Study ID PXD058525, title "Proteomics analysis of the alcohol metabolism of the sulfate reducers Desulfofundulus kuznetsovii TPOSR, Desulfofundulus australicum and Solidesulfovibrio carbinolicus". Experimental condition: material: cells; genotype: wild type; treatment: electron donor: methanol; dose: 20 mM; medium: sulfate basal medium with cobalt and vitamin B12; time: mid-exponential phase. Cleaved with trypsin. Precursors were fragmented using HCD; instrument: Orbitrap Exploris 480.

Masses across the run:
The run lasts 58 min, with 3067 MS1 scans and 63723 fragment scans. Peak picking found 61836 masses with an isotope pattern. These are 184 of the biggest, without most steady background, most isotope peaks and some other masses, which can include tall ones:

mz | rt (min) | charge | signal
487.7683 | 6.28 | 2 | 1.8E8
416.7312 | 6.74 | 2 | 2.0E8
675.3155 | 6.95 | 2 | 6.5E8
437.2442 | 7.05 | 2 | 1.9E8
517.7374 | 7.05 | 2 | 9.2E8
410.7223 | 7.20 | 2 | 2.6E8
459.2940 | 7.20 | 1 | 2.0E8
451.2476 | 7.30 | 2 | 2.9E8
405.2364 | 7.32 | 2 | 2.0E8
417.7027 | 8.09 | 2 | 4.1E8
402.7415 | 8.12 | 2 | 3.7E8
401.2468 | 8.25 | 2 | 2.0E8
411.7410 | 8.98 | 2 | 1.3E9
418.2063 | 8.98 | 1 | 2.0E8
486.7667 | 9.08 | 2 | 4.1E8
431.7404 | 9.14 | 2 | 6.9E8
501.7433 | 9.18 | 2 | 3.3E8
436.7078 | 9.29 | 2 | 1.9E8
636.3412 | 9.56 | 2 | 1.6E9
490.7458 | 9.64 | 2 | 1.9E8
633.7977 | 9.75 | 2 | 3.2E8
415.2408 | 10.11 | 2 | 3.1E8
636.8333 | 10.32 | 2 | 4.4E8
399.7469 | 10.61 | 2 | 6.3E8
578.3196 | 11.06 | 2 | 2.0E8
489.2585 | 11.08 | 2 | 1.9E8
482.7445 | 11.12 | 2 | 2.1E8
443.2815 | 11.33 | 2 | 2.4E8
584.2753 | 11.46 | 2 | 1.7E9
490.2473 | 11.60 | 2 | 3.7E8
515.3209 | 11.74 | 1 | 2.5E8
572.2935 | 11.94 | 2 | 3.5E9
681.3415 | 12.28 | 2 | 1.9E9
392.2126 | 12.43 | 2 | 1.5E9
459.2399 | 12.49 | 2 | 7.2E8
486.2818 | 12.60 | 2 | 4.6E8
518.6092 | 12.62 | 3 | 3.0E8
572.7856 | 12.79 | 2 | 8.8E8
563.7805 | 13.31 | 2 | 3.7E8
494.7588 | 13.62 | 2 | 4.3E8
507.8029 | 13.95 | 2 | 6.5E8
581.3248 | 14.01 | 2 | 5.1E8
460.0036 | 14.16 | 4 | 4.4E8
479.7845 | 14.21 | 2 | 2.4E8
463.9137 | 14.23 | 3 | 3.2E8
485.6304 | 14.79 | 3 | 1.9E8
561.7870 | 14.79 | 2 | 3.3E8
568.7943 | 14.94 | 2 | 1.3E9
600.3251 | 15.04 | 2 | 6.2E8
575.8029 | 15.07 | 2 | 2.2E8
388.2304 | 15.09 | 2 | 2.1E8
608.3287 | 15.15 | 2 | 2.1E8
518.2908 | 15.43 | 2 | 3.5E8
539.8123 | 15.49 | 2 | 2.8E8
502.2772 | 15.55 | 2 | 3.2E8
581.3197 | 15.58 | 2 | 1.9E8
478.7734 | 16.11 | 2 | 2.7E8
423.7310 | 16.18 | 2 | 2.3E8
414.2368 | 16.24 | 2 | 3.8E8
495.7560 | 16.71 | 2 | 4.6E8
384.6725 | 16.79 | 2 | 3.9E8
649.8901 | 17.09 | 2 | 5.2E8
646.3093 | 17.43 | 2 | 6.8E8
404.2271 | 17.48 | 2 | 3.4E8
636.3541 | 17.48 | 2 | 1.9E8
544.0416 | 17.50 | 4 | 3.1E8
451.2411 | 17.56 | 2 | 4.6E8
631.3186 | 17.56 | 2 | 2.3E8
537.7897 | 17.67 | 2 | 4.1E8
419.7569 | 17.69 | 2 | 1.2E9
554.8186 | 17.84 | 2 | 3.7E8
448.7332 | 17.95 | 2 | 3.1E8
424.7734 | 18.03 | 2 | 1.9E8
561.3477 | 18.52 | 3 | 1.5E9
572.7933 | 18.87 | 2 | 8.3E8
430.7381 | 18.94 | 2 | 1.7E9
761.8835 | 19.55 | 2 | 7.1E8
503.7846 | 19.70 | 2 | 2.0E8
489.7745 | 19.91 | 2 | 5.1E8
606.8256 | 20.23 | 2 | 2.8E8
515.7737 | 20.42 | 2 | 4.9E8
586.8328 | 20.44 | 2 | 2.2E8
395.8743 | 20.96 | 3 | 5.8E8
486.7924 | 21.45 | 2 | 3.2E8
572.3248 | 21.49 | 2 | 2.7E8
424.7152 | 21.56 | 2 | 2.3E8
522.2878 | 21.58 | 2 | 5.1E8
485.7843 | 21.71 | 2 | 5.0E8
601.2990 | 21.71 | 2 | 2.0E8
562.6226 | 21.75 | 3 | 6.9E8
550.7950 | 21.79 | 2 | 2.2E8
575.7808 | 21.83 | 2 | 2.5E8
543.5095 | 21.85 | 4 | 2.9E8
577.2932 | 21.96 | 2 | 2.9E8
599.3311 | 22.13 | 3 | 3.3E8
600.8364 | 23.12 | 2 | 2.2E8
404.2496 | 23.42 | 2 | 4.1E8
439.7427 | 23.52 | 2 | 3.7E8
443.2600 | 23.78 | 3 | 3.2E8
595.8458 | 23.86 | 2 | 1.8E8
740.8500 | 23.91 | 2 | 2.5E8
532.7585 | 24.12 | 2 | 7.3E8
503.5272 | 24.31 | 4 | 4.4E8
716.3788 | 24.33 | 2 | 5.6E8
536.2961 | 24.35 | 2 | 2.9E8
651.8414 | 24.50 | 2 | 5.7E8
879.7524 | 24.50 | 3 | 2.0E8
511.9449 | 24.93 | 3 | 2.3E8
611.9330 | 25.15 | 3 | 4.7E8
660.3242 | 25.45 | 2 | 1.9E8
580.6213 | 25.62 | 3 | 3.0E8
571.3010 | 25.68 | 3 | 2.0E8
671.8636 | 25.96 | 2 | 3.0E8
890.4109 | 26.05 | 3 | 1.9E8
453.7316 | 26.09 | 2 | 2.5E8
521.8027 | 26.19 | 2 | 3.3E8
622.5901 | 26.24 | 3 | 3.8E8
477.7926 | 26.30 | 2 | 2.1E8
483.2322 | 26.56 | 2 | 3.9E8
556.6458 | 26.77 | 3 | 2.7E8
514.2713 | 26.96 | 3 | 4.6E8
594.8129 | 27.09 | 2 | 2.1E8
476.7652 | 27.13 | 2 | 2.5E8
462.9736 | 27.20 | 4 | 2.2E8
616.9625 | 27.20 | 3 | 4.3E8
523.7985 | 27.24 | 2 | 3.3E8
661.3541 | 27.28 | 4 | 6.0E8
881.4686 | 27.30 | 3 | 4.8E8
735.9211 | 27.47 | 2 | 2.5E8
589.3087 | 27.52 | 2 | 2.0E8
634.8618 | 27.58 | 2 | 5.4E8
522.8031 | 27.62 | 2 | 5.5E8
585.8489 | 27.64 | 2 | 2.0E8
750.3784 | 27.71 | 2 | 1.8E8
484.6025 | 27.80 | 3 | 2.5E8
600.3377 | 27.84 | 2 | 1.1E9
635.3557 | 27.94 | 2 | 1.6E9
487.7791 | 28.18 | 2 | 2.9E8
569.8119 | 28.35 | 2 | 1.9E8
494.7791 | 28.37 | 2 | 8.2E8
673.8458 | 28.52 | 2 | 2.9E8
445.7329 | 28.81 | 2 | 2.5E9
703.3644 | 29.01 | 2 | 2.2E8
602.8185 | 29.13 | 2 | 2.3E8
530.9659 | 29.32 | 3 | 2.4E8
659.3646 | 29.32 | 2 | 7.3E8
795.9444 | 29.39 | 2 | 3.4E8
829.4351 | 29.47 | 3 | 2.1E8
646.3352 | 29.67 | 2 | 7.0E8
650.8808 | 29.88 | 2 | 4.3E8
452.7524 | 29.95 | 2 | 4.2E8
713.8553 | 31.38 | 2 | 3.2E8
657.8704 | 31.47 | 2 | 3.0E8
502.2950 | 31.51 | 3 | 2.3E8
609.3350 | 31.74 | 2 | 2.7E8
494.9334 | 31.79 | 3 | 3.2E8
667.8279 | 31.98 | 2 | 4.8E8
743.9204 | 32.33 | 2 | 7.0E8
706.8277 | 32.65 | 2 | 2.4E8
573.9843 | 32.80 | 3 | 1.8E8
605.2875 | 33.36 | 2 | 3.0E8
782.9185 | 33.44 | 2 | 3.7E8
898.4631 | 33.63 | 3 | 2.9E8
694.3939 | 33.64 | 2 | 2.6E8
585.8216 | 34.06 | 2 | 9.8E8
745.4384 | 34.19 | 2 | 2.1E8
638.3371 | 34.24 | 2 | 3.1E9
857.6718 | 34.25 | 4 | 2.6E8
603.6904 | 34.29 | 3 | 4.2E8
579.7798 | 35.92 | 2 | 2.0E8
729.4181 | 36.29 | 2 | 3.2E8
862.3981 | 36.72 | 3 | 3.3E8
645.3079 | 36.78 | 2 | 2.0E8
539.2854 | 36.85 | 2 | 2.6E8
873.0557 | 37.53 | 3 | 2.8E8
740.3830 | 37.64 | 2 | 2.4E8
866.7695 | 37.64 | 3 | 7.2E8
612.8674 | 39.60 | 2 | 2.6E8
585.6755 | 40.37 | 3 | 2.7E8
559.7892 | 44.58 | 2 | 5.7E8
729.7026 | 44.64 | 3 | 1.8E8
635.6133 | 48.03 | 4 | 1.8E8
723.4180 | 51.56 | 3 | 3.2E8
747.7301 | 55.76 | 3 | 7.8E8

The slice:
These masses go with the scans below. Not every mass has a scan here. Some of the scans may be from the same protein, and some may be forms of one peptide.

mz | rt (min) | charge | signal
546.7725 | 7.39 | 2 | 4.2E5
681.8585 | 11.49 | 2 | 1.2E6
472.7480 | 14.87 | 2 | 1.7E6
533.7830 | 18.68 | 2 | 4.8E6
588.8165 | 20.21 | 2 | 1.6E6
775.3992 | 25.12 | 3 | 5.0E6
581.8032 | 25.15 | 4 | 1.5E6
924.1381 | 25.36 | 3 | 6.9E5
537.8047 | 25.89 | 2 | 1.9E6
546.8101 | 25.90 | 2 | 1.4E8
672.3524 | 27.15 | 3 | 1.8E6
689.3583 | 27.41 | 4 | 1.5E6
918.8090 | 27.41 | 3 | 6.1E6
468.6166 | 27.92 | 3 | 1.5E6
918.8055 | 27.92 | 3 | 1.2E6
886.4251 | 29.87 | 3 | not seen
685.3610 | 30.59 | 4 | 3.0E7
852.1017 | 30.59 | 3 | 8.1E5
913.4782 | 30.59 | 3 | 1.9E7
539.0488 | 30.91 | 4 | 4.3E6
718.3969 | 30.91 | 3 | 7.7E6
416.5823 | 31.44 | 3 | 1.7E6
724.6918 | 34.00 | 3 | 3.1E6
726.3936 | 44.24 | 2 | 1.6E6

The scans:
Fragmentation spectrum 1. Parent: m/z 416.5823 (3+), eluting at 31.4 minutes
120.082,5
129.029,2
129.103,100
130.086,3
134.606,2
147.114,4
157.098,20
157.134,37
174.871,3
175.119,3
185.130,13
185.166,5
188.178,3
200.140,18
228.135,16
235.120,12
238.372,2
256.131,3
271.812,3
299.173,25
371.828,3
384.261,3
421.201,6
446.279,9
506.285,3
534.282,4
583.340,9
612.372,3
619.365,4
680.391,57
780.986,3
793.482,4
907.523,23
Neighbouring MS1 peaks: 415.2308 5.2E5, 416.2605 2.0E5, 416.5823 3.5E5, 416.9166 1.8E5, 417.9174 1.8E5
Assignments: 129.103 a2, 130.086 y1-NH3, 147.114 y1, 157.098 b2, 157.134 AI-CO internal, 185.130 AI internal, 200.140 a3, 228.135 b3, 235.120 PH internal, 299.173 AIN internal, 421.201 PHW internal, 446.279 y3, 583.340 y4, 680.391 y5, 793.482 y6, 907.523 y7
Putative IDs:
* GVAINIPHWIK: very high
From: Pyruvate:ferredoxin oxidoreductase (nifJ, A0A4P6HK05, Solidesulfovibrio carbinolicus)

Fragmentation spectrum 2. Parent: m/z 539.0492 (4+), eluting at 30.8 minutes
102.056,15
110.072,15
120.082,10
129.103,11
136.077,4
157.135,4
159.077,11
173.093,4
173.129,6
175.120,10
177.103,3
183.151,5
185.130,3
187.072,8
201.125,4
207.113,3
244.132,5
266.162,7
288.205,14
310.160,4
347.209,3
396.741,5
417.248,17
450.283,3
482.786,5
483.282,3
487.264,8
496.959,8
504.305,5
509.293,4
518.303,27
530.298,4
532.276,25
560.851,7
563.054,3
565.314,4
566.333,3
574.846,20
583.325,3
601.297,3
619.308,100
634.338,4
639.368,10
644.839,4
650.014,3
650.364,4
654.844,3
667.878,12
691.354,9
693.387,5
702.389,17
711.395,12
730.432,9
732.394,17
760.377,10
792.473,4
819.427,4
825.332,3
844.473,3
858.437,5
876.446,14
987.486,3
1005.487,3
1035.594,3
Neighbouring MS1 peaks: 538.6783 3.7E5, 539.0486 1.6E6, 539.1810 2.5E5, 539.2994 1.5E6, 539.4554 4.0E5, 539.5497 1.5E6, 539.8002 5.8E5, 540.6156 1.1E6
Assignments: 102.056 imm(E), 110.072 imm(H), 157.135 LA-CO internal, 159.077 AD-CO internal, 173.093 TA internal, 173.129 VT-CO internal, 175.120 y1, 185.130 LA internal, 187.072 AD internal, 201.125 VT internal, 244.132 DK internal, 266.162 b2, 288.205 y2, 310.160 y5++, 347.209 b6++, 396.741 b7++, 417.248 y3, 450.283 b4, 482.786 b9++, 509.293 b10-H2O++, 518.303 b10++, 530.298 y15+++, 532.276 y4, 565.314 b5, 566.333 b11-NH3++, 574.846 b11++, 601.297 y5-H2O, 619.308 y5, 639.368 b12++, 667.878 b13++, 702.389 b14-H2O++, 711.395 b14++, 732.394 y6, 792.473 b7, 819.427 y7, 858.437 y8-H2O, 876.446 y8, 987.486 y9-H2O, 1005.487 y9, 1035.594 b10
Putative IDs:
* HKLADKVTAALEGSLSDELR: very high
From: Pyruvate:ferredoxin oxidoreductase (nifJ, A0A4P6HK05, Solidesulfovibrio carbinolicus)

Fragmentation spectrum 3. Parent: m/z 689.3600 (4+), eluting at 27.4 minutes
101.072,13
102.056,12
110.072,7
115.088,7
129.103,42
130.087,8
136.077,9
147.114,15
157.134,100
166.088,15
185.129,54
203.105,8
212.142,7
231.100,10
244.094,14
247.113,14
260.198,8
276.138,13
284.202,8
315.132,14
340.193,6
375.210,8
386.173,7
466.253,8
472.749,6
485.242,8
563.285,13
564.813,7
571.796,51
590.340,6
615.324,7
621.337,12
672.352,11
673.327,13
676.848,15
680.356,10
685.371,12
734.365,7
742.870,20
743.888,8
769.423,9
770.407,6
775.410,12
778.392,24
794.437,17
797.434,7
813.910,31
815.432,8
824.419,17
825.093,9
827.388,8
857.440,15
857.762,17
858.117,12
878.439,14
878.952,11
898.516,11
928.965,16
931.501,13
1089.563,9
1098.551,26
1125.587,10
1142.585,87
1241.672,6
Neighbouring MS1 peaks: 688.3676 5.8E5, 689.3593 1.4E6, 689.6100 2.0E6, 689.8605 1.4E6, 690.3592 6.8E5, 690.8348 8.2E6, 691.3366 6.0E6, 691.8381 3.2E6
Assignments: 101.072 imm(Q), 102.056 imm(E), 110.072 imm(H), 129.103 y1-H2O, 130.087 y1-NH3, 147.114 y1, 157.134 a2, 185.129 b2, 203.105 ET-CO internal, 231.100 ET internal, 244.094 DQ internal, 247.113 VM[Oxidation] internal, 260.198 y2, 276.138 M[Oxidation]K internal, 284.202 b3, 315.132 ADQ internal, 340.193 PLE internal, 375.210 VM[Oxidation]K internal, 386.173 AADQ internal, 466.253 y8++, 563.285 y10-NH3++, 564.813 b10++, 571.796 y10++, 590.340 y5, 621.337 y11++, 673.327 b19+++, 676.848 y12-NH3++, 685.371 y12++, 734.365 y13-NH3++, 742.870 y13++, 775.410 y21+++, 778.392 y14++, 794.437 y7, 813.910 y15++, 824.419 y22+++, 857.440 y23+++, 878.439 y16++, 898.516 b8, 928.965 y17++, 931.501 y8, 1089.563 y20-H2O++, 1098.551 y20++, 1142.585 y10, 1241.672 y11
Putative IDs:
* ALVM[Oxidation]KPLETEAADQVPNHGFAMQLK: very high
From: Pyruvate:ferredoxin oxidoreductase (nifJ, A0A4P6HK05, Solidesulfovibrio carbinolicus)

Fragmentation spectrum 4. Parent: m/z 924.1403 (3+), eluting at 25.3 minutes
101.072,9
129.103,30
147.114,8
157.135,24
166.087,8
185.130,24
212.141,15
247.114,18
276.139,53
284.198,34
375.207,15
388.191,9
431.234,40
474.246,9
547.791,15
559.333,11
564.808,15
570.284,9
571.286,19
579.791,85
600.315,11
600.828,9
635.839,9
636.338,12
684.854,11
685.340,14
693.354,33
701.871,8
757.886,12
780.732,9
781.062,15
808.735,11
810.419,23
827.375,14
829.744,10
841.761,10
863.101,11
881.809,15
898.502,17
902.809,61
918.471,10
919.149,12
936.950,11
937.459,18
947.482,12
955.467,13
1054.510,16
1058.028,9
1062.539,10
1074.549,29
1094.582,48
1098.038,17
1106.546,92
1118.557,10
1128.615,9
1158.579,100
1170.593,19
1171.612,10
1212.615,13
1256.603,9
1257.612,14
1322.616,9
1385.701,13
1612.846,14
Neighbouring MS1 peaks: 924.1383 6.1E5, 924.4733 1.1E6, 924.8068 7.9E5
Compared with scan 3, the neutral mass is about 15.99 Da heavier. The peaks in common include scan 3's b2, b3, b8, b10++ and y1. Shifted by that mass, divided by the ion's charge: that scan's y7 to 810.419, y8 to 947.482, y8++ to 474.246, y10 to 1158.579, y10++ to 579.791.
Assignments: 101.072 imm(Q), 129.103 y1-H2O, 147.114 y1, 157.135 a2, 185.130 b2, 247.114 VM[Oxidation] internal, 276.139 M[Oxidation]K internal, 284.198 b3, 375.207 VM[Oxidation]K internal, 431.234 b4, 474.246 y8++, 547.791 y10-CH4SO++, 559.333 b5, 564.808 b10++, 570.284 PLETE internal, 571.286 y10-NH3++, 579.791 y10++, 600.315 b11++, 635.839 b12++, 636.338 b12++ 13C, 684.854 b13-NH3++, 693.354 b13++, 810.419 y7, 829.744 y22+++, 898.502 b8, 902.809 precursor-CH4SO+++, 918.471 precursor-NH3+++, 936.950 y17++, 937.459 y17++ 13C, 947.482 y8, 1058.028 y19++, 1074.549 b20-NH3++, 1094.582 y10-CH4SO, 1098.038 y20-NH3++, 1106.546 y20++, 1118.557 b21++, 1128.615 b10, 1158.579 y10, 1170.593 y21++, 1385.701 b13, 1612.846 b15
Putative IDs:
* ALVM[Oxidation]KPLETEAADQVPNHGFAM[Oxidation]QLK: very high
From: Pyruvate:ferredoxin oxidoreductase (nifJ, A0A4P6HK05, Solidesulfovibrio carbinolicus)

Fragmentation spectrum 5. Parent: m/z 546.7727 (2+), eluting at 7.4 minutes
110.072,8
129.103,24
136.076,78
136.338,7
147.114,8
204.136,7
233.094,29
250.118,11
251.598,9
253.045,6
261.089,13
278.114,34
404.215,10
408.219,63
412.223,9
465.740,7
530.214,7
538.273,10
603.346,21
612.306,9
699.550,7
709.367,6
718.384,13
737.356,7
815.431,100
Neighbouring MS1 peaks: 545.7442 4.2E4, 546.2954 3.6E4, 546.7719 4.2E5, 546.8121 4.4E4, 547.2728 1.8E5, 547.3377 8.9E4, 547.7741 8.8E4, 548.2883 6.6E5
Assignments: 129.103 y1-H2O, 136.076 imm(Y), 147.114 y1, 204.136 y2, 250.118 a2, 261.089 b2-NH3, 278.114 b2, 404.215 y4, 408.219 y8++, 412.223 PDAK internal, 603.346 y6, 612.306 PDAKAE internal, 718.384 y7, 815.431 y8
Putative IDs:
* YNPDAKAEGK: very high
From: Pyruvate:ferredoxin oxidoreductase (nifJ, A0A4P6HK05, Solidesulfovibrio carbinolicus)

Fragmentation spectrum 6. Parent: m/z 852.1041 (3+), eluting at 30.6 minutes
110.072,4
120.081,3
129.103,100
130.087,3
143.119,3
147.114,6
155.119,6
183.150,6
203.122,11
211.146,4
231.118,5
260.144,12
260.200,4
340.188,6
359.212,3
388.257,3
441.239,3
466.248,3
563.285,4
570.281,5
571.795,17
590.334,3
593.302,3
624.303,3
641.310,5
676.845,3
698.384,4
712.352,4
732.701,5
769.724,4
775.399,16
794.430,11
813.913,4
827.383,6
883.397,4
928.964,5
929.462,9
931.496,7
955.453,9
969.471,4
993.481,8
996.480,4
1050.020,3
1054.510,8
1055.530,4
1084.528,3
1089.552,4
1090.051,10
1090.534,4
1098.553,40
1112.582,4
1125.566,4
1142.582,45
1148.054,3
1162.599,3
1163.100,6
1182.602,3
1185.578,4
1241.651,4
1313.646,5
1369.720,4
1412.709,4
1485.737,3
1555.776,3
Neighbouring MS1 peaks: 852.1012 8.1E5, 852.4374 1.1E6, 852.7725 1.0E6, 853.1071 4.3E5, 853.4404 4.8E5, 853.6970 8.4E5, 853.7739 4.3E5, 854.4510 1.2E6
Compared with scan 3, this peptide measures about 200.12 Da lighter. Shared peaks include that scan's y8++, y10, y10++, y11, y15++, y17++, y20++ and y21+++. Shifted by that mass: scan 3's b8 to 698.384 (b6 here).
Assignments: 110.072 imm(H), 120.081 imm(F), 129.103 y1-H2O, 130.087 y1-NH3, 147.114 y1, 183.150 PL-CO internal, 203.122 a2, 211.146 PL internal, 231.118 b2, 260.144 MK internal, 260.200 y2, 340.188 PLE internal, 359.212 b3, 388.257 y3, 441.239 PLET internal, 466.248 y8++, 563.285 y10-NH3++, 570.281 PLETE internal, 571.795 y10++, 590.334 y5, 593.302 b11++, 676.845 y12-NH3++, 698.384 b6, 732.701 y20+++, 775.399 y21+++, 794.430 y7, 813.913 y15++, 928.964 y17++, 929.462 y17++ 13C, 931.496 y8, 993.481 y18++, 1050.020 y19++, 1089.552 y20-H2O++, 1090.051 y20-H2O++ 13C, 1098.553 y20++, 1125.566 y10-NH3, 1142.582 y10, 1148.054 b21++, 1162.599 y21++, 1163.100 y21++ 13C, 1185.578 b11, 1241.651 y11, 1313.646 b12, 1369.720 y12, 1412.709 b13, 1555.776 y14
Putative IDs:
* VMKPLETEAADQVPNHGFAMQLK: very high
From: Pyruvate:ferredoxin oxidoreductase (nifJ, A0A4P6HK05, Solidesulfovibrio carbinolicus)

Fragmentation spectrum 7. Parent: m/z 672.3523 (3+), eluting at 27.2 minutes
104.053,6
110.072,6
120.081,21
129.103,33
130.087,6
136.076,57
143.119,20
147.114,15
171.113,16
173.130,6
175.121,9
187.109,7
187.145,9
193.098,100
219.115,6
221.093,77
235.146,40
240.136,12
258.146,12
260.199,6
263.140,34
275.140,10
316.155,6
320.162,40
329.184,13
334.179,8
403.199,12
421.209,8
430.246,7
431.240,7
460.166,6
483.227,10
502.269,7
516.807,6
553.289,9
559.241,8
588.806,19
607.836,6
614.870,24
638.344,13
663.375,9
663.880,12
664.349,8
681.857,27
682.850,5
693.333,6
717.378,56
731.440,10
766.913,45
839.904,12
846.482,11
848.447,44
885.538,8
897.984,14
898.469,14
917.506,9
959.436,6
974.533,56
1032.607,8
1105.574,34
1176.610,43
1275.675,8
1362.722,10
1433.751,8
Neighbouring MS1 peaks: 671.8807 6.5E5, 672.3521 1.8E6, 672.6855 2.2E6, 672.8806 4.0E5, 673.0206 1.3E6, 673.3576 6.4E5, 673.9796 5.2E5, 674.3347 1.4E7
Assignments: 104.053 imm(M), 129.103 y1-H2O, 130.087 y1-NH3, 136.076 imm(Y), 143.119 VA-CO internal, 147.114 y1, 171.113 VA internal, 187.109 SV internal, 193.098 a2, 221.093 b2, 235.146 YV-CO internal, 240.136 VAS-H2O internal, 258.146 VAS internal, 260.199 y2, 263.140 YV internal, 320.162 b3, 329.184 ASVA internal, 334.179 YVA internal, 421.209 YVAS internal, 483.227 b4, 553.289 y10++, 588.806 y11++, 638.344 y12++, 681.857 y13++, 717.378 y14++, 731.440 y6, 766.913 y15++, 848.447 y16++, 897.984 y17++, 917.506 y8, 974.533 y9, 1105.574 y10, 1176.610 y11, 1275.675 y12, 1362.722 y13, 1433.751 y14
Putative IDs:
* GYVYVASVAMGADKNQTLK: very high
From: Pyruvate:ferredoxin oxidoreductase (nifJ, A0A4P6HK05, Solidesulfovibrio carbinolicus)

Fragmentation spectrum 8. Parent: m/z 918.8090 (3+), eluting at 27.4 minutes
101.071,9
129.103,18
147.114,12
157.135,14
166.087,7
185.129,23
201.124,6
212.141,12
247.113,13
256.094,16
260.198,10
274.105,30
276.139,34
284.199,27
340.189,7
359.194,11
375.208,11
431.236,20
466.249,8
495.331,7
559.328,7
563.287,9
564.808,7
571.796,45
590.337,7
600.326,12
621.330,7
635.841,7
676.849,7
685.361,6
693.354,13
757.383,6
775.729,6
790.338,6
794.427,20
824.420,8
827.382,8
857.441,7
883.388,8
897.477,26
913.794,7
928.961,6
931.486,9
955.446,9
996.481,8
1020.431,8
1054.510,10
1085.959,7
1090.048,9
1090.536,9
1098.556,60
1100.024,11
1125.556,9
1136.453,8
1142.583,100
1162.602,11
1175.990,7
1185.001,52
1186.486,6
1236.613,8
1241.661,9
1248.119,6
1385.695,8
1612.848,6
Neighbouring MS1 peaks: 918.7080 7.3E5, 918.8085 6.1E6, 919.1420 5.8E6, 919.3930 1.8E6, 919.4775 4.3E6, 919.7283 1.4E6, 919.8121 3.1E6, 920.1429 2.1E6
The same neutral mass as scan 3, at another charge and at about the same time. Recurring here: that scan's y8++, y10, y10++, y11, y11++, y12++, y17++ and y20++.
Assignments: 101.071 imm(Q), 129.103 y1-H2O, 147.114 y1, 157.135 a2, 185.129 b2, 247.113 VM[Oxidation] internal, 260.198 y2, 276.139 M[Oxidation]K internal, 284.199 b3, 340.189 PLE internal, 375.208 VM[Oxidation]K internal, 431.236 b4, 466.249 y8++, 495.331 b5-CH4SO, 559.328 b5, 563.287 y10-NH3++, 564.808 b10++, 571.796 y10++, 590.337 y5, 600.326 b11++, 621.330 y11++, 635.841 b12++, 676.849 y12-NH3++, 685.361 y12++, 693.354 b13++, 757.383 b14++, 794.427 y7, 897.477 precursor-CH4SO+++, 928.961 y17++, 931.486 y8, 1090.048 y20-NH3++, 1098.556 y20++, 1125.556 y10-NH3, 1142.583 y10, 1162.602 y21++, 1241.661 y11, 1248.119 b23++, 1385.695 b13, 1612.848 b15
Putative IDs:
* ALVM[Oxidation]KPLETEAADQVPNHGFAMQLK: very high
From: Pyruvate:ferredoxin oxidoreductase (nifJ, A0A4P6HK05, Solidesulfovibrio carbinolicus)

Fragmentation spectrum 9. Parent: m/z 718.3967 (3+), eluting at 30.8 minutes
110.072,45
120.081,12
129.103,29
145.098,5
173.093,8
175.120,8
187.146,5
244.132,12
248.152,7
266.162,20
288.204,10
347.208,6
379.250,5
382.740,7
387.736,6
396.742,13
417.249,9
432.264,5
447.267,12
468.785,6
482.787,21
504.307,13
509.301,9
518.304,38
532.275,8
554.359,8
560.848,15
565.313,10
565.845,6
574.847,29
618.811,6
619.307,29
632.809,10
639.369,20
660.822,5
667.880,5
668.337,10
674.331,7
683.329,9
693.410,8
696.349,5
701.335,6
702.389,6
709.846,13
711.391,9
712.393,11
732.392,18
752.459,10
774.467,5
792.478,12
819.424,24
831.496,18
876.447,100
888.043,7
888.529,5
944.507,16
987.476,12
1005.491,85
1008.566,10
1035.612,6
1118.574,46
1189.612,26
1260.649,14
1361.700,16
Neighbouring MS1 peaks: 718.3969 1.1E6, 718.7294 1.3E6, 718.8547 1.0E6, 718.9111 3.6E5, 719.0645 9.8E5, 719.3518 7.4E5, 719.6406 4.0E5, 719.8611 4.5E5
The same neutral mass as scan 2, at another charge and at about the same time. The peaks in common include that scan's y2, y3, y4, y5, y6, y7, y8 and y9.
Assignments: 110.072 imm(H), 145.098 TA-CO internal, 173.093 TA internal, 175.120 y1, 244.132 DK internal, 248.152 b2-H2O, 266.162 b2, 288.204 y2, 347.208 b6++, 379.250 b3, 387.736 b7-H2O++, 396.742 b7++, 417.249 y3, 447.267 b8++, 482.787 b9++, 509.301 b10-H2O++, 518.304 b10++, 532.275 y4, 565.313 b5, 565.845 b11-H2O++, 574.847 b11++, 619.307 y5, 639.369 b12++, 667.880 b13++, 693.410 b6, 702.389 b14-H2O++, 711.391 b14++, 712.393 precursor-H2O+++, 732.392 y6, 774.467 b7-H2O, 792.478 b7, 819.424 y7, 876.447 y8, 944.507 y18++, 987.476 y9-H2O, 1005.491 y9, 1008.566 y19++, 1118.574 y10, 1189.612 y11, 1260.649 y12, 1361.700 y13
Putative IDs:
* HKLADKVTAALEGSLSDELR: very high
From: Pyruvate:ferredoxin oxidoreductase (nifJ, A0A4P6HK05, Solidesulfovibrio carbinolicus)

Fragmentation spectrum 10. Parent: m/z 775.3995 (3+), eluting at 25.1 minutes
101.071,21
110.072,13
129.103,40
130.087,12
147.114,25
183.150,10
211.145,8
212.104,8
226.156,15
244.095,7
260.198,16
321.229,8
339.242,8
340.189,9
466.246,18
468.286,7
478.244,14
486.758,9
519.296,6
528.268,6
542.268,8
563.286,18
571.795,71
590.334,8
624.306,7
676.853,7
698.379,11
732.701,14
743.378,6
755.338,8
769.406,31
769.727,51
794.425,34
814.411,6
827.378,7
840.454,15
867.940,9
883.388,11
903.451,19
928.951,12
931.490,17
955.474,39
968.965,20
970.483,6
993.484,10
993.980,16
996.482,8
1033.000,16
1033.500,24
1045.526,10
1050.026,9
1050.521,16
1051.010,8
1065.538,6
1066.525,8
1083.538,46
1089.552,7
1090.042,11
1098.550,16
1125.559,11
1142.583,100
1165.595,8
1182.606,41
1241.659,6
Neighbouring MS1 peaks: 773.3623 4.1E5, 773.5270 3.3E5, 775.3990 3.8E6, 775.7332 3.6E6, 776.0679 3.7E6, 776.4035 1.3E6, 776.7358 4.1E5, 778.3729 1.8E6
Against scan 6, the neutral mass is about 230.11 Da lighter. Shared peaks include that scan's y10, y10++, y11, y17++, y18++, y19++, y20++ and y20+++. Shifted by that mass, divided by the ion's charge: that scan's b11 to 955.474 (b9 here), b11++ to 478.244 (b9++ here), b12 to 1083.538 (b10 here), b13 to 1182.606 (b11 here), b21++ to 1033.000 (b19++ here).
Assignments: 101.071 imm(Q), 110.072 imm(H), 129.103 y1-H2O, 130.087 y1-NH3, 147.114 y1, 183.150 PL-CO internal, 211.145 PL internal, 212.104 PN internal, 226.156 b2, 244.095 DQ internal, 260.198 y2, 321.229 b3-H2O, 339.242 b3, 340.189 PLE internal, 466.246 y8++, 468.286 b4, 478.244 b9++, 519.296 y4, 542.268 b10++, 563.286 y10-NH3++, 571.795 y10++, 590.334 y5, 676.853 y12-NH3++, 698.379 b6, 732.701 y20+++, 769.406 b7, 769.727 precursor-NH3+++, 794.425 y7, 840.454 b8, 867.940 b16++, 903.451 b17++, 928.951 y17++, 931.490 y8, 955.474 b9, 968.965 b18++, 993.484 y18++, 993.980 y18++ 13C, 1033.000 b19++, 1033.500 b19++ 13C, 1045.526 y9, 1050.026 y19++, 1050.521 y19++ 13C, 1065.538 b10-H2O, 1066.525 b10-NH3, 1083.538 b10, 1089.552 b20++, 1090.042 y20-NH3++, 1098.550 y20++, 1125.559 y10-NH3, 1142.583 y10, 1165.595 b11-NH3, 1182.606 b11, 1241.659 y11
Putative IDs:
* KPLETEAADQVPNHGFAMQLK: very high
From: Pyruvate:ferredoxin oxidoreductase (nifJ, A0A4P6HK05, Solidesulfovibrio carbinolicus)

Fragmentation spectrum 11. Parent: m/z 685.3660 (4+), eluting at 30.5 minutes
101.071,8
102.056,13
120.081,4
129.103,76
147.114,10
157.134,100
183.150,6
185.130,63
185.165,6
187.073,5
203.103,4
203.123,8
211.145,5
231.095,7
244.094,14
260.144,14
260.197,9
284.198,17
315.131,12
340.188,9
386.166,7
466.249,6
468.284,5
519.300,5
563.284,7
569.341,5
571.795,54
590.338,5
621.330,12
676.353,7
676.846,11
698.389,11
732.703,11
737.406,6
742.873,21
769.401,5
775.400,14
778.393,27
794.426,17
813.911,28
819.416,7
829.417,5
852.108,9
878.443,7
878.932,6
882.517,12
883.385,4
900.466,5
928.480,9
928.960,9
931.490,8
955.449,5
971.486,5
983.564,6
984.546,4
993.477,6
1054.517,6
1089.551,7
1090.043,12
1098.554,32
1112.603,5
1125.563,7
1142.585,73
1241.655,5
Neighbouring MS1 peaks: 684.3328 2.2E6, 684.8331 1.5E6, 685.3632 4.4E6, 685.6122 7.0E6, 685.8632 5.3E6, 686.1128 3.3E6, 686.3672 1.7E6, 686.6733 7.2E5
Compared with scan 8, the neutral mass is about 15.97 Da lighter. Shared peaks include that scan's y8, y8++, y10, y10++, y11, y11++, y17++ and y20++.
Assignments: 101.071 imm(Q), 102.056 imm(E), 120.081 imm(F), 129.103 y1-H2O, 147.114 y1, 157.134 a2, 183.150 PL-CO internal, 185.130 b2, 187.073 AD internal, 211.145 PL internal, 244.094 DQ internal, 260.144 MK internal, 260.197 y2, 284.198 b3, 315.131 ADQ internal, 340.188 PLE internal, 466.249 y8++, 468.284 KPLE internal, 519.300 y4, 563.284 y10-NH3++, 571.795 y10++, 590.338 y5, 621.330 y11++, 676.353 b13-H2O++, 676.846 b13-NH3++, 732.703 y20+++, 737.406 y6, 742.873 y13++, 775.400 y21+++, 778.393 y14++, 794.426 y7, 813.911 y15++, 852.108 y23+++, 882.517 b8, 928.960 y17++, 931.490 y8, 983.564 b9, 993.477 y18++, 1089.551 y20-H2O++, 1090.043 y20-NH3++, 1098.554 y20++, 1112.603 b10, 1125.563 y10-NH3, 1142.585 y10, 1241.655 y11
Putative IDs:
* ALVMKPLETEAADQVPNHGFAMQLK: high
From: Pyruvate:ferredoxin oxidoreductase (nifJ, A0A4P6HK05, Solidesulfovibrio carbinolicus)

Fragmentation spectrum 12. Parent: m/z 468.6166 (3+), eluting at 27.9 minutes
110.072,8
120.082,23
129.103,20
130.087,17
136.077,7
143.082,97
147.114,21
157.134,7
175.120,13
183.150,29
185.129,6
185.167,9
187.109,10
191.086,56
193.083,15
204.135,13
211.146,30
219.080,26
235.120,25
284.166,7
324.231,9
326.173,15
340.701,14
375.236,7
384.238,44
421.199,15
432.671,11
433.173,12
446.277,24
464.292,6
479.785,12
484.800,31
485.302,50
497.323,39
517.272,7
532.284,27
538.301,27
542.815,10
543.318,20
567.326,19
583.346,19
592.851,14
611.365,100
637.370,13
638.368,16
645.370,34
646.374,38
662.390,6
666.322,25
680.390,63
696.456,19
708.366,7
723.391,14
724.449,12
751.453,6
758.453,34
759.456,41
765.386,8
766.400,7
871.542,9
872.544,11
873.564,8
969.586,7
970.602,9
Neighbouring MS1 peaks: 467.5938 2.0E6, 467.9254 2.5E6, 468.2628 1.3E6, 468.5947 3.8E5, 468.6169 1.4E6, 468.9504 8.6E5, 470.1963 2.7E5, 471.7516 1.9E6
Relative to scan 1, the neutral mass is about 156.10 Da heavier. Shared peaks include scan 1's y1, y3, y4 and y5. Shifted by that mass: scan 1's b3 to 384.238 (b4 here).
Assignments: 110.072 imm(H), 129.103 y1-H2O, 130.087 y1-NH3, 147.114 y1, 340.701 y5++, 384.238 b4, 421.199 PHW internal, 446.277 y3, 479.785 b9++, 497.323 b5, 583.346 y4, 611.365 b6, 680.390 y5, 696.456 a7, 724.449 b7
Putative IDs:
* RGVAINIPHWIK: very high
From: Pyruvate:ferredoxin oxidoreductase (nifJ, A0A4P6HK05, Solidesulfovibrio carbinolicus)
Looks chimeric with: SMVDPLLIGRDGK, charge 3, m/z 467.59; its peaks: 204.135 y2, 219.080 b2, 532.284 y5, 645.370 y6, 758.453 y7, 871.542 y8

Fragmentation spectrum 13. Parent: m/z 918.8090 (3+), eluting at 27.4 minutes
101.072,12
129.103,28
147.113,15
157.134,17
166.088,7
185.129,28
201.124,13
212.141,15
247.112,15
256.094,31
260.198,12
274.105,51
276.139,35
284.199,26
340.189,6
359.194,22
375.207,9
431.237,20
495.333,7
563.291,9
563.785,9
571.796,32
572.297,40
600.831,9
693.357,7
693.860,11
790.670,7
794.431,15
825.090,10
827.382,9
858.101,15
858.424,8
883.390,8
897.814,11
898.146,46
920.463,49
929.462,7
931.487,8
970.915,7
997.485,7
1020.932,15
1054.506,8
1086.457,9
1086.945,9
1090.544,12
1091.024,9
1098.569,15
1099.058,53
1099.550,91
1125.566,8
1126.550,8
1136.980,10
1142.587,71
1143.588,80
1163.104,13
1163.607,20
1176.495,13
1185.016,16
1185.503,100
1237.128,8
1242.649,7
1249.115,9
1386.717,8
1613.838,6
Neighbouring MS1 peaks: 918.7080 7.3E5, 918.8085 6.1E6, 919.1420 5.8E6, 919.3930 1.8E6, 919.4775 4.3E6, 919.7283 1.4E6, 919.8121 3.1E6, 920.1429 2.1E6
The same precursor as scan 8 and at about the same time. Shared peaks include scan 8's b4, b13++, y1, y2, y7, y8, y10 and y10++.
Assignments: 101.072 imm(Q), 129.103 y1-H2O, 147.113 y1, 157.134 a2, 185.129 b2, 260.198 y2, 284.199 b3, 340.189 PLE internal, 375.207 VM[Oxidation]K internal, 431.237 b4, 495.333 b5-CH4SO, 571.796 y10++, 572.297 y10++ 13C, 693.357 b13++, 693.860 b13++ 13C, 794.431 y7, 931.487 y8, 1125.566 y10-NH3, 1142.587 y10, 1143.588 y10 13C
Putative IDs:
* ALVM[Oxidation]KPLETEAADQVPNHGFAMQLK: high
From: Pyruvate:ferredoxin oxidoreductase (nifJ, A0A4P6HK05, Solidesulfovibrio carbinolicus)

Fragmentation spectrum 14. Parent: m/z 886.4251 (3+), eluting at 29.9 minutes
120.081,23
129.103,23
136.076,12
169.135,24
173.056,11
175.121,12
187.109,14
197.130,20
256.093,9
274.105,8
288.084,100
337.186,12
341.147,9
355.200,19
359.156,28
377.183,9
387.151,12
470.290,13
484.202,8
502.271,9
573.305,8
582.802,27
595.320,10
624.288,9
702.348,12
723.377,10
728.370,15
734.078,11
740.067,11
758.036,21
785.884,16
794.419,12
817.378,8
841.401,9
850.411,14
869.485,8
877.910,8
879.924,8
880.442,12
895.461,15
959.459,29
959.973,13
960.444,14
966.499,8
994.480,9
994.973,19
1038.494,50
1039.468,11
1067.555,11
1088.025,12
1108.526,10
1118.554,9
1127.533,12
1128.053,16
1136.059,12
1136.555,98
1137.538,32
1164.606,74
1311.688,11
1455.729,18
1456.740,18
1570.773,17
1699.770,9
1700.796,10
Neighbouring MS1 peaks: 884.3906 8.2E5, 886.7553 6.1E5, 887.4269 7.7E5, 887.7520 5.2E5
Assignments: 120.081 imm(F), 136.076 imm(Y), 169.135 VP-CO internal, 173.056 b2, 175.121 y1, 187.109 VS internal, 197.130 VP internal, 288.084 b3, 355.200 PVSA internal, 359.156 a4, 377.183 SAFA internal, 387.151 b4, 484.202 b5, 502.271 PVSAF internal, 573.305 PVSAFA internal, 582.802 y10++, 595.320 y4, 723.377 y5, 728.370 y13++, 794.419 y6, 841.401 y15-NH3++, 895.461 y7, 959.459 b10, 966.499 y8, 994.480 y18++, 994.973 y18++ 13C, 1067.555 y9, 1127.533 y21-NH3++, 1136.059 y21++, 1164.606 y10, 1311.688 y11, 1455.729 y13, 1456.740 y13 13C
Putative IDs:
* GDDVPVSAFAENGSFPTATAQYEKR: very high
From: Pyruvate:ferredoxin oxidoreductase (nifJ, A0A4P6HK05, Solidesulfovibrio carbinolicus)

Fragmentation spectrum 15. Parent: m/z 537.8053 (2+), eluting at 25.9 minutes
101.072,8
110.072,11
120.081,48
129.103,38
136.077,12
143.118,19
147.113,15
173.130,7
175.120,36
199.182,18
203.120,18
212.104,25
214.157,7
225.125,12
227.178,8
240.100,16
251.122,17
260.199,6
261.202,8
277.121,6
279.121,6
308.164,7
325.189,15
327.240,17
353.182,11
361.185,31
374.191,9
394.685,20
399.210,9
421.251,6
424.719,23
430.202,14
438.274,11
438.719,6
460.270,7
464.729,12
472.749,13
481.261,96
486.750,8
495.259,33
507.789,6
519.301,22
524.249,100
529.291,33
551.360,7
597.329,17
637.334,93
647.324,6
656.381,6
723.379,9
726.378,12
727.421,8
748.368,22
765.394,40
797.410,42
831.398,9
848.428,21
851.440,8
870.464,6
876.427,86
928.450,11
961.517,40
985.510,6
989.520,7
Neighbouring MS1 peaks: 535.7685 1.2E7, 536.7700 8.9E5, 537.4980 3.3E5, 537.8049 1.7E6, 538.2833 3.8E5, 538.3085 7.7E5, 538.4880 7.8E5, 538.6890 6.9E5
Assignments: 101.072 imm(Q), 136.077 imm(Y), 175.120 y1, 199.182 a2, 212.104 T[Dehydrated]Q internal, 227.178 b2, 325.189 LT[Dehydrated]Q internal, 361.185 y3, 374.191 y6-H2O++, 421.251 b4-NH3, 424.719 y7++, 438.274 b4, 472.749 y8-NH3++, 481.261 y8++, 524.249 y4, 529.291 precursor-NH3++, 551.360 b5, 637.334 y5, 748.368 y6-NH3, 765.394 y6, 831.398 y7-NH3, 848.428 y7, 961.517 y8
Putative IDs:
* LLT[Dehydrated]QLYGER: high
From: Pyruvate:ferredoxin oxidoreductase (nifJ, A0A4P6HK05, Solidesulfovibrio carbinolicus)

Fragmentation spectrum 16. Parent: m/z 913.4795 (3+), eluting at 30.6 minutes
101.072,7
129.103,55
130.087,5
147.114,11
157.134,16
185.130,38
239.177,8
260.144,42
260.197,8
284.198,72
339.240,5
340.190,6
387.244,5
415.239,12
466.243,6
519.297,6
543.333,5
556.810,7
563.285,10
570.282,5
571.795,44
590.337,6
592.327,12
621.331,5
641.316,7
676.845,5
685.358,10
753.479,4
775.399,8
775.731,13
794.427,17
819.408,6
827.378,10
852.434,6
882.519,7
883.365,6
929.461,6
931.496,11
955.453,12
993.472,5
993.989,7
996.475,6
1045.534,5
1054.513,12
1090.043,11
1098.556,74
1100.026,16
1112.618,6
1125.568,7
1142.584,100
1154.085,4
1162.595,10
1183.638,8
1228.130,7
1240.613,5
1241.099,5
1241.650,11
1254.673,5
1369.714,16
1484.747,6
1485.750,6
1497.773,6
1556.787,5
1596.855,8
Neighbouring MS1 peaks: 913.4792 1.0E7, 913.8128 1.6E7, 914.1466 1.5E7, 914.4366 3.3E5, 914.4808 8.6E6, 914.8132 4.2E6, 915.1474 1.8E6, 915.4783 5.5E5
Same neutral mass as scan 11, at another charge and at about the same time. Shared peaks include that scan's y8, y8++, y10, y10++, y11, y11++, y18++ and y20++.
Assignments: 101.072 imm(Q), 129.103 y1-H2O, 130.087 y1-NH3, 147.114 y1, 157.134 a2, 185.130 b2, 260.144 MK internal, 260.197 y2, 284.198 b3, 339.240 KPL internal, 340.190 PLE internal, 387.244 a4, 415.239 b4, 466.243 y8++, 519.297 y4, 543.333 b5, 556.810 b10++, 563.285 y10-NH3++, 570.282 PLETE internal, 571.795 y10++, 590.337 y5, 592.327 b11++, 621.331 y11++, 641.316 PLETEA internal, 676.845 b13-NH3++, 685.358 b13++, 753.479 b7, 794.427 y7, 882.519 b8, 931.496 y8, 993.472 y18++, 1045.534 y9, 1090.043 y20-NH3++, 1098.556 y20++, 1112.618 b10, 1125.568 y10-NH3, 1142.584 y10, 1154.085 y21-NH3++, 1162.595 y21++, 1183.638 b11, 1228.130 y22++, 1241.650 y11, 1254.673 b12, 1369.714 b13, 1484.747 y13, 1485.750 y13 13C, 1497.773 b14, 1596.855 b15
Putative IDs:
* ALVMKPLETEAADQVPNHGFAMQLK: very high
From: Pyruvate:ferredoxin oxidoreductase (nifJ, A0A4P6HK05, Solidesulfovibrio carbinolicus)

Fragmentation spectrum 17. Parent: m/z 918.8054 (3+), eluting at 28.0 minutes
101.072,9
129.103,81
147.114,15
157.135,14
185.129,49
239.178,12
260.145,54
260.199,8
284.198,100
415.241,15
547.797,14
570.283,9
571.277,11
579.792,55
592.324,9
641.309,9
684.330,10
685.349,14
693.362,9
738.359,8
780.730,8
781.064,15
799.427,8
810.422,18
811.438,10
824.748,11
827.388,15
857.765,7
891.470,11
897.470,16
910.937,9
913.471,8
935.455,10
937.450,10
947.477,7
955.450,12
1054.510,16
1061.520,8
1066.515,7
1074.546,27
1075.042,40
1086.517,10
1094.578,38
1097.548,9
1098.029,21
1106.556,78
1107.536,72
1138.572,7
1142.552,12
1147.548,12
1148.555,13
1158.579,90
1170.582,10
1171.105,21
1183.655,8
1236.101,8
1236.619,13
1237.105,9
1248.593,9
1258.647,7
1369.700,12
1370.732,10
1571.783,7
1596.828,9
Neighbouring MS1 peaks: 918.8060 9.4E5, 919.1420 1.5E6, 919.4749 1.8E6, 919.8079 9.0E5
The same precursor as scan 8. A modification may sit on another residue here, which would move the fragments between the two sites. The peaks in common include scan 8's b2, b3, y1 and y2.
Assignments: 101.072 imm(Q), 129.103 y1-H2O, 147.114 y1, 157.135 a2, 185.129 b2, 260.145 MK internal, 260.199 y2, 284.198 b3, 415.241 b4, 547.797 b10-H2O++, 570.283 PLETE internal, 571.277 y10-NH3++, 579.792 y10++, 592.324 b11++, 685.349 b13++, 693.362 y12++, 810.422 y7, 897.470 precursor-CH4SO+++, 947.477 y8, 1061.520 y9, 1066.515 b20-NH3++, 1074.546 y20-CH4SO++, 1075.042 b20++, 1094.578 b10-H2O, 1097.548 y20-H2O++, 1098.029 y20-NH3++, 1106.556 y20++, 1158.579 y10, 1170.582 y21++, 1183.655 b11, 1236.101 y22++, 1369.700 b13, 1571.783 y14, 1596.828 b15
Putative IDs:
* ALVMKPLETEAADQVPNHGFAM[Oxidation]QLK: very high
From: Pyruvate:ferredoxin oxidoreductase (nifJ, A0A4P6HK05, Solidesulfovibrio carbinolicus)

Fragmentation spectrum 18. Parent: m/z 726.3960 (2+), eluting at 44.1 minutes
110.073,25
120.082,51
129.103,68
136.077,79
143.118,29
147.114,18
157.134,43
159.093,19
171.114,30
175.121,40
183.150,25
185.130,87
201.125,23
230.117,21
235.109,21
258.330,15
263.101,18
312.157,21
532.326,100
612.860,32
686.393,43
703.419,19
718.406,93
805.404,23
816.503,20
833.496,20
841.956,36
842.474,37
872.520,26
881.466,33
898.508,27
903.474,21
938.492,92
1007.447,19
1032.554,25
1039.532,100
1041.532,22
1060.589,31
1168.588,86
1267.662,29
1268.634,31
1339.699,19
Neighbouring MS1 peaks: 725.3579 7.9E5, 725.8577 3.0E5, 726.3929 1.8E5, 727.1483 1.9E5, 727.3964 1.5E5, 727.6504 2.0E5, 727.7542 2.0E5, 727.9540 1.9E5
Assignments: 120.082 imm(F), 136.077 imm(Y), 143.118 AV-CO internal, 157.134 a2, 159.093 imm(W), 171.114 AV internal, 175.121 y1, 185.130 b2, 532.326 y4, 718.406 y5, 881.466 y6, 938.492 y7, 1039.532 y8, 1168.588 y9, 1267.662 y10
Putative IDs:
* LAVETGYWPLFR: very high
From: Pyruvate:ferredoxin oxidoreductase (nifJ, A0A4P6HK05, Solidesulfovibrio carbinolicus)

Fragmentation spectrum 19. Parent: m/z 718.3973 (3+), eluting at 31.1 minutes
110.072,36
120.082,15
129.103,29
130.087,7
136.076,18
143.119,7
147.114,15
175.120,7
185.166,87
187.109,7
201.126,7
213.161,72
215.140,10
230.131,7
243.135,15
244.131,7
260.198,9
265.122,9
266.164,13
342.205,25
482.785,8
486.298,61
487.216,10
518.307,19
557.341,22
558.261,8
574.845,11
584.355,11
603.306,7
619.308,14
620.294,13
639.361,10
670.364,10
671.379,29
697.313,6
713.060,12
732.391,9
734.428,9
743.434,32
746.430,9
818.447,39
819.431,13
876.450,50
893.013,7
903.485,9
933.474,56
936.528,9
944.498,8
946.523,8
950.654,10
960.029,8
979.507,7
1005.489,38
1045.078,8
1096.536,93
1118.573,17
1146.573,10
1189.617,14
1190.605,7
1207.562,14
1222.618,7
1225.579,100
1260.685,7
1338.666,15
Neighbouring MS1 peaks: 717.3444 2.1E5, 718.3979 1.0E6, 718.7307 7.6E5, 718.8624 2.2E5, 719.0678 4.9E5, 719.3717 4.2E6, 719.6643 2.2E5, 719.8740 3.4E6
The same precursor as scan 9 and at about the same time. Recurring here: scan 9's y5, y6, y7, y8, y9, y10, y11 and y18++.
Assignments: 110.072 imm(H), 175.120 y1, 244.131 TAA internal, 266.164 b2, 482.785 b9++, 518.307 b10++, 574.845 b11++, 619.308 y5, 639.361 b12++, 732.391 y6, 819.431 y7, 876.450 y8, 933.474 b18++, 944.498 y18++, 1005.489 y9, 1118.573 y10, 1189.617 y11, 1260.685 b12-NH3
Putative IDs:
* HKLADKVTAALEGSLSDELR: very high
From: Pyruvate:ferredoxin oxidoreductase (nifJ, A0A4P6HK05, Solidesulfovibrio carbinolicus)
Looks chimeric with: VLEYDFNAPEIK, charge 2, m/z 719.36; its peaks: 147.114 y1, 213.161 b2, 260.198 y2, 342.205 b3, 486.298 y4, 620.294 b5, 671.379 y6, 818.447 y7, 1096.536 y9, 1225.579 y10, 1338.666 y11

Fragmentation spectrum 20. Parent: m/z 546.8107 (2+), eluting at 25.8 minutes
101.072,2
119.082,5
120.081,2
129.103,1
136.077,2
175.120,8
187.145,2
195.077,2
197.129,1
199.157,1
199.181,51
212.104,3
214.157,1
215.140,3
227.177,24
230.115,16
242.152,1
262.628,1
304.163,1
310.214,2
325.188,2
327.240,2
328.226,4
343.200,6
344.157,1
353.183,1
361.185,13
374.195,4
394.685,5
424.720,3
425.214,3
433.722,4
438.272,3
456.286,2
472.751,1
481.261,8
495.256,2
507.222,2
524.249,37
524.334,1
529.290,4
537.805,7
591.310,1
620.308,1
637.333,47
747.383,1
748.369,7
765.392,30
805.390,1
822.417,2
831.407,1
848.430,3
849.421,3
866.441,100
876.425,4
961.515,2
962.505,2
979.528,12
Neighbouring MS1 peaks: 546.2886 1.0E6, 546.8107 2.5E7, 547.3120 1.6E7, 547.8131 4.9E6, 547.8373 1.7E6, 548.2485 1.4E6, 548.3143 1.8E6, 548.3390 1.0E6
Compared with scan 15, this peptide measures about 18.01 Da heavier. The peaks in common include that scan's b2, y1, y3, y4, y5 and y6. Moved by the same mass, divided by the ion's charge: scan 15's b4 to 456.286, y7 to 866.441, y7++ to 433.722, y8 to 979.528.
Assignments: 101.072 imm(Q), 136.077 imm(Y), 175.120 y1, 187.145 LT-CO internal, 197.129 LT-H2O internal, 199.181 a2, 212.104 TQ-H2O internal, 214.157 QL-CO internal, 215.140 LT internal, 227.177 b2, 230.115 TQ internal, 242.152 QL internal, 262.628 y4++, 304.163 y2, 310.214 b3-H2O, 325.188 LTQ-H2O internal, 328.226 b3, 343.200 LTQ internal, 344.157 y3-NH3, 361.185 y3, 374.195 y6-H2O++, 424.720 y7-H2O++, 425.214 y7-NH3++, 433.722 y7++, 438.272 b4-H2O, 456.286 b4, 481.261 y8-H2O++, 507.222 y4-NH3, 524.249 y4, 537.805 precursor-H2O++, 620.308 y5-NH3, 637.333 y5, 747.383 y6-H2O, 748.369 y6-NH3, 765.392 y6, 848.430 y7-H2O, 849.421 y7-NH3, 866.441 y7, 961.515 y8-H2O, 962.505 y8-NH3, 979.528 y8
Putative IDs:
* LLTQLYGER: very high
From: Pyruvate:ferredoxin oxidoreductase (nifJ, A0A4P6HK05, Solidesulfovibrio carbinolicus)

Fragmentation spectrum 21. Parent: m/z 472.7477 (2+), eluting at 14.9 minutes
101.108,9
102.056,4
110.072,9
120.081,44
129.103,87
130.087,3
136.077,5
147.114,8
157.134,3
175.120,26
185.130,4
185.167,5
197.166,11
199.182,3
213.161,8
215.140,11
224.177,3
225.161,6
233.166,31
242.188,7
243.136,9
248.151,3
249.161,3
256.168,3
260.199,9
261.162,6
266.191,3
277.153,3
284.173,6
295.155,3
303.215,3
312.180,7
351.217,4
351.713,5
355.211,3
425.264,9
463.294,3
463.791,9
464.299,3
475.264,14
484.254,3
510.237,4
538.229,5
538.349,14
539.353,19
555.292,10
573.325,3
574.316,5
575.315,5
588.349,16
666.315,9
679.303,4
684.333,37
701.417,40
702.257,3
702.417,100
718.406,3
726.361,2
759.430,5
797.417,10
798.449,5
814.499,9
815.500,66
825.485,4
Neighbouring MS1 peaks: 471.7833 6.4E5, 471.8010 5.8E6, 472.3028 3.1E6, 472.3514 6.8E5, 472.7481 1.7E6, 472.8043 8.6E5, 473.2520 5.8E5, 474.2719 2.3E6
Assignments: 101.108 imm(K), 102.056 imm(E), 110.072 imm(H), 120.081 imm(F), 129.103 y1-H2O, 130.087 y1-NH3, 147.114 y1, 233.166 a2, 261.162 b2, 284.173 y2, 355.211 y3, 484.254 y4, 555.292 y5, 684.333 y6, 797.417 y7
Putative IDs:
* FLEAEAHK: very high
From: Pyruvate:ferredoxin oxidoreductase (nifJ, A0A4P6HK05, Solidesulfovibrio carbinolicus)

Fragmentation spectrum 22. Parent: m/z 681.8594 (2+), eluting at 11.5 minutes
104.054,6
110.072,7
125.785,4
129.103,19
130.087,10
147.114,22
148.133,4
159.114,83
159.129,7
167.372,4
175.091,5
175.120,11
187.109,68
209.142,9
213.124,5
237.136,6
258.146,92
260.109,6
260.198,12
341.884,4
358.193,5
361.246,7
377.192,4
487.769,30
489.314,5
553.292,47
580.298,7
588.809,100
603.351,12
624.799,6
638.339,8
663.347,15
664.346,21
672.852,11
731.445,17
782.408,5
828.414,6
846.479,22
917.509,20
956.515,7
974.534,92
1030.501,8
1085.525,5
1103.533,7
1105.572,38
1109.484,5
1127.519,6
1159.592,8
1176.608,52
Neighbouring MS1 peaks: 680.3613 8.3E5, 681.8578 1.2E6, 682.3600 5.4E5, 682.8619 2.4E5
Relative to scan 7, this peptide measures about 652.33 Da lighter. The peaks in common include scan 7's y6, y8, y9, y10, y10++, y11, y11++ and y12++.
Assignments: 104.054 imm(M), 129.103 y1-H2O, 130.087 y1-NH3, 147.114 y1, 159.114 a2, 187.109 b2, 258.146 b3, 260.109 AMG internal, 260.198 y2, 361.246 y3, 487.769 y9++, 553.292 y10++, 580.298 y11-NH3++, 588.809 y11++, 603.351 y5, 638.339 y12++, 672.852 precursor-H2O++, 731.445 y6, 846.479 y7, 917.509 y8, 956.515 y9-H2O, 974.534 y9, 1105.572 y10, 1159.592 y11-NH3, 1176.608 y11
Putative IDs:
* SVAMGADKNQTLK: very high
From: Pyruvate:ferredoxin oxidoreductase (nifJ, A0A4P6HK05, Solidesulfovibrio carbinolicus)

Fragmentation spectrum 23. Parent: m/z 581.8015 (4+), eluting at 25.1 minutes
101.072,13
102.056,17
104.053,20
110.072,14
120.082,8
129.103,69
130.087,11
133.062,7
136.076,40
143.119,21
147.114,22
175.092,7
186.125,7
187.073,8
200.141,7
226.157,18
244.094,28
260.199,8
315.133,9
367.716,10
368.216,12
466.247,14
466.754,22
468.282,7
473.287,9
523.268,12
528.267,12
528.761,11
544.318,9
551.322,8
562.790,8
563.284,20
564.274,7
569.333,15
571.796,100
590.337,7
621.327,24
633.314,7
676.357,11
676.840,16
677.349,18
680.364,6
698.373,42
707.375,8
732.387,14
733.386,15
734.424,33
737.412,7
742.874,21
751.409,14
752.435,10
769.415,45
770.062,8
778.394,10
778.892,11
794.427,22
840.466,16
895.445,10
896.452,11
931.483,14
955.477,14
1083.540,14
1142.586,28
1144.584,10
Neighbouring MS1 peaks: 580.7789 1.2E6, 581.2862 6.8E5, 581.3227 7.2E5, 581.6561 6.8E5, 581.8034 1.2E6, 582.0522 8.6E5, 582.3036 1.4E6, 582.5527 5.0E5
The same neutral mass as scan 10, at another charge and at about the same time. The peaks in common include scan 10's y1, y2, y5, y7, y8, y8++, y10 and y10++.
Assignments: 101.072 imm(Q), 102.056 imm(E), 104.053 imm(M), 110.072 imm(H), 120.082 imm(F), 129.103 y1-H2O, 130.087 y1-NH3, 147.114 y1, 187.073 AD internal, 226.157 b2, 244.094 DQ internal, 260.199 y2, 315.133 ADQ internal, 466.247 y8++, 468.282 b4, 523.268 y9++, 551.322 b5-H2O, 563.284 y10-NH3++, 569.333 b5, 571.796 y10++, 590.337 y5, 621.327 y11++, 676.840 y12-NH3++, 680.364 b6-H2O, 698.373 b6, 737.412 y6, 742.874 y13++, 751.409 b7-H2O, 769.415 b7, 778.394 y14++, 778.892 y14++ 13C, 794.427 y7, 931.483 y8, 955.477 b9, 1083.540 b10, 1142.586 y10
Putative IDs:
* KPLETEAADQVPNHGFAMQLK: very high
From: Pyruvate:ferredoxin oxidoreductase (nifJ, A0A4P6HK05, Solidesulfovibrio carbinolicus)

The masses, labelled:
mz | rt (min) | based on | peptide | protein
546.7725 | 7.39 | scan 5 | YNPDAKAEGK | nifJ
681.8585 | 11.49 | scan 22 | SVAMGADKNQTLK | nifJ
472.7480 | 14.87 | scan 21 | FLEAEAHK | nifJ
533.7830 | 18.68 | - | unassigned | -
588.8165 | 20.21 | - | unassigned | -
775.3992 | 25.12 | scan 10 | KPLETEAADQVPNHGFAMQLK | nifJ
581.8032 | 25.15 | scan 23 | KPLETEAADQVPNHGFAMQLK | nifJ
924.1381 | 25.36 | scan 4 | ALVM[Oxidation]KPLETEAADQVPNHGFAM[Oxidation]QLK | nifJ
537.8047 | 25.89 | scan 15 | LLT[Dehydrated]QLYGER | nifJ
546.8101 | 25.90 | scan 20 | LLTQLYGER | nifJ
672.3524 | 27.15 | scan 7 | GYVYVASVAMGADKNQTLK | nifJ
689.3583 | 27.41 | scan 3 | ALVM[Oxidation]KPLETEAADQVPNHGFAMQLK | nifJ
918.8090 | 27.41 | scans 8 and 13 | ALVM[Oxidation]KPLETEAADQVPNHGFAMQLK | nifJ
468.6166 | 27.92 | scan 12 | RGVAINIPHWIK | nifJ
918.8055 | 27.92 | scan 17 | ALVMKPLETEAADQVPNHGFAM[Oxidation]QLK | nifJ
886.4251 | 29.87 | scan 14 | GDDVPVSAFAENGSFPTATAQYEKR | nifJ
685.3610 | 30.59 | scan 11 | ALVMKPLETEAADQVPNHGFAMQLK | nifJ
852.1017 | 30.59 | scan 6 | VMKPLETEAADQVPNHGFAMQLK | nifJ
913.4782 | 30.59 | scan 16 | ALVMKPLETEAADQVPNHGFAMQLK | nifJ
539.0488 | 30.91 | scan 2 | HKLADKVTAALEGSLSDELR | nifJ
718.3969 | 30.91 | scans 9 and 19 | HKLADKVTAALEGSLSDELR | nifJ
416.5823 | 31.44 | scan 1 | GVAINIPHWIK | nifJ
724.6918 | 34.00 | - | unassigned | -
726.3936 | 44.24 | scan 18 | LAVETGYWPLFR | nifJ

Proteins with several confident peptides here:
- Scans 1, 2, 3, 4, 5, 6, 7, 8, 9, 10, 11, 12, 13, 14, 15, 16, 17, 18, 19, 20, 21, 22 and 23: 13 peptides of Pyruvate:ferredoxin oxidoreductase (nifJ, A0A4P6HK05, Solidesulfovibrio carbinolicus). These scans cover residues 651-686, 761-785, 823-831, 888-907, 1032-1050, 1052-1059 and 1088-1109 of its 1213 residues.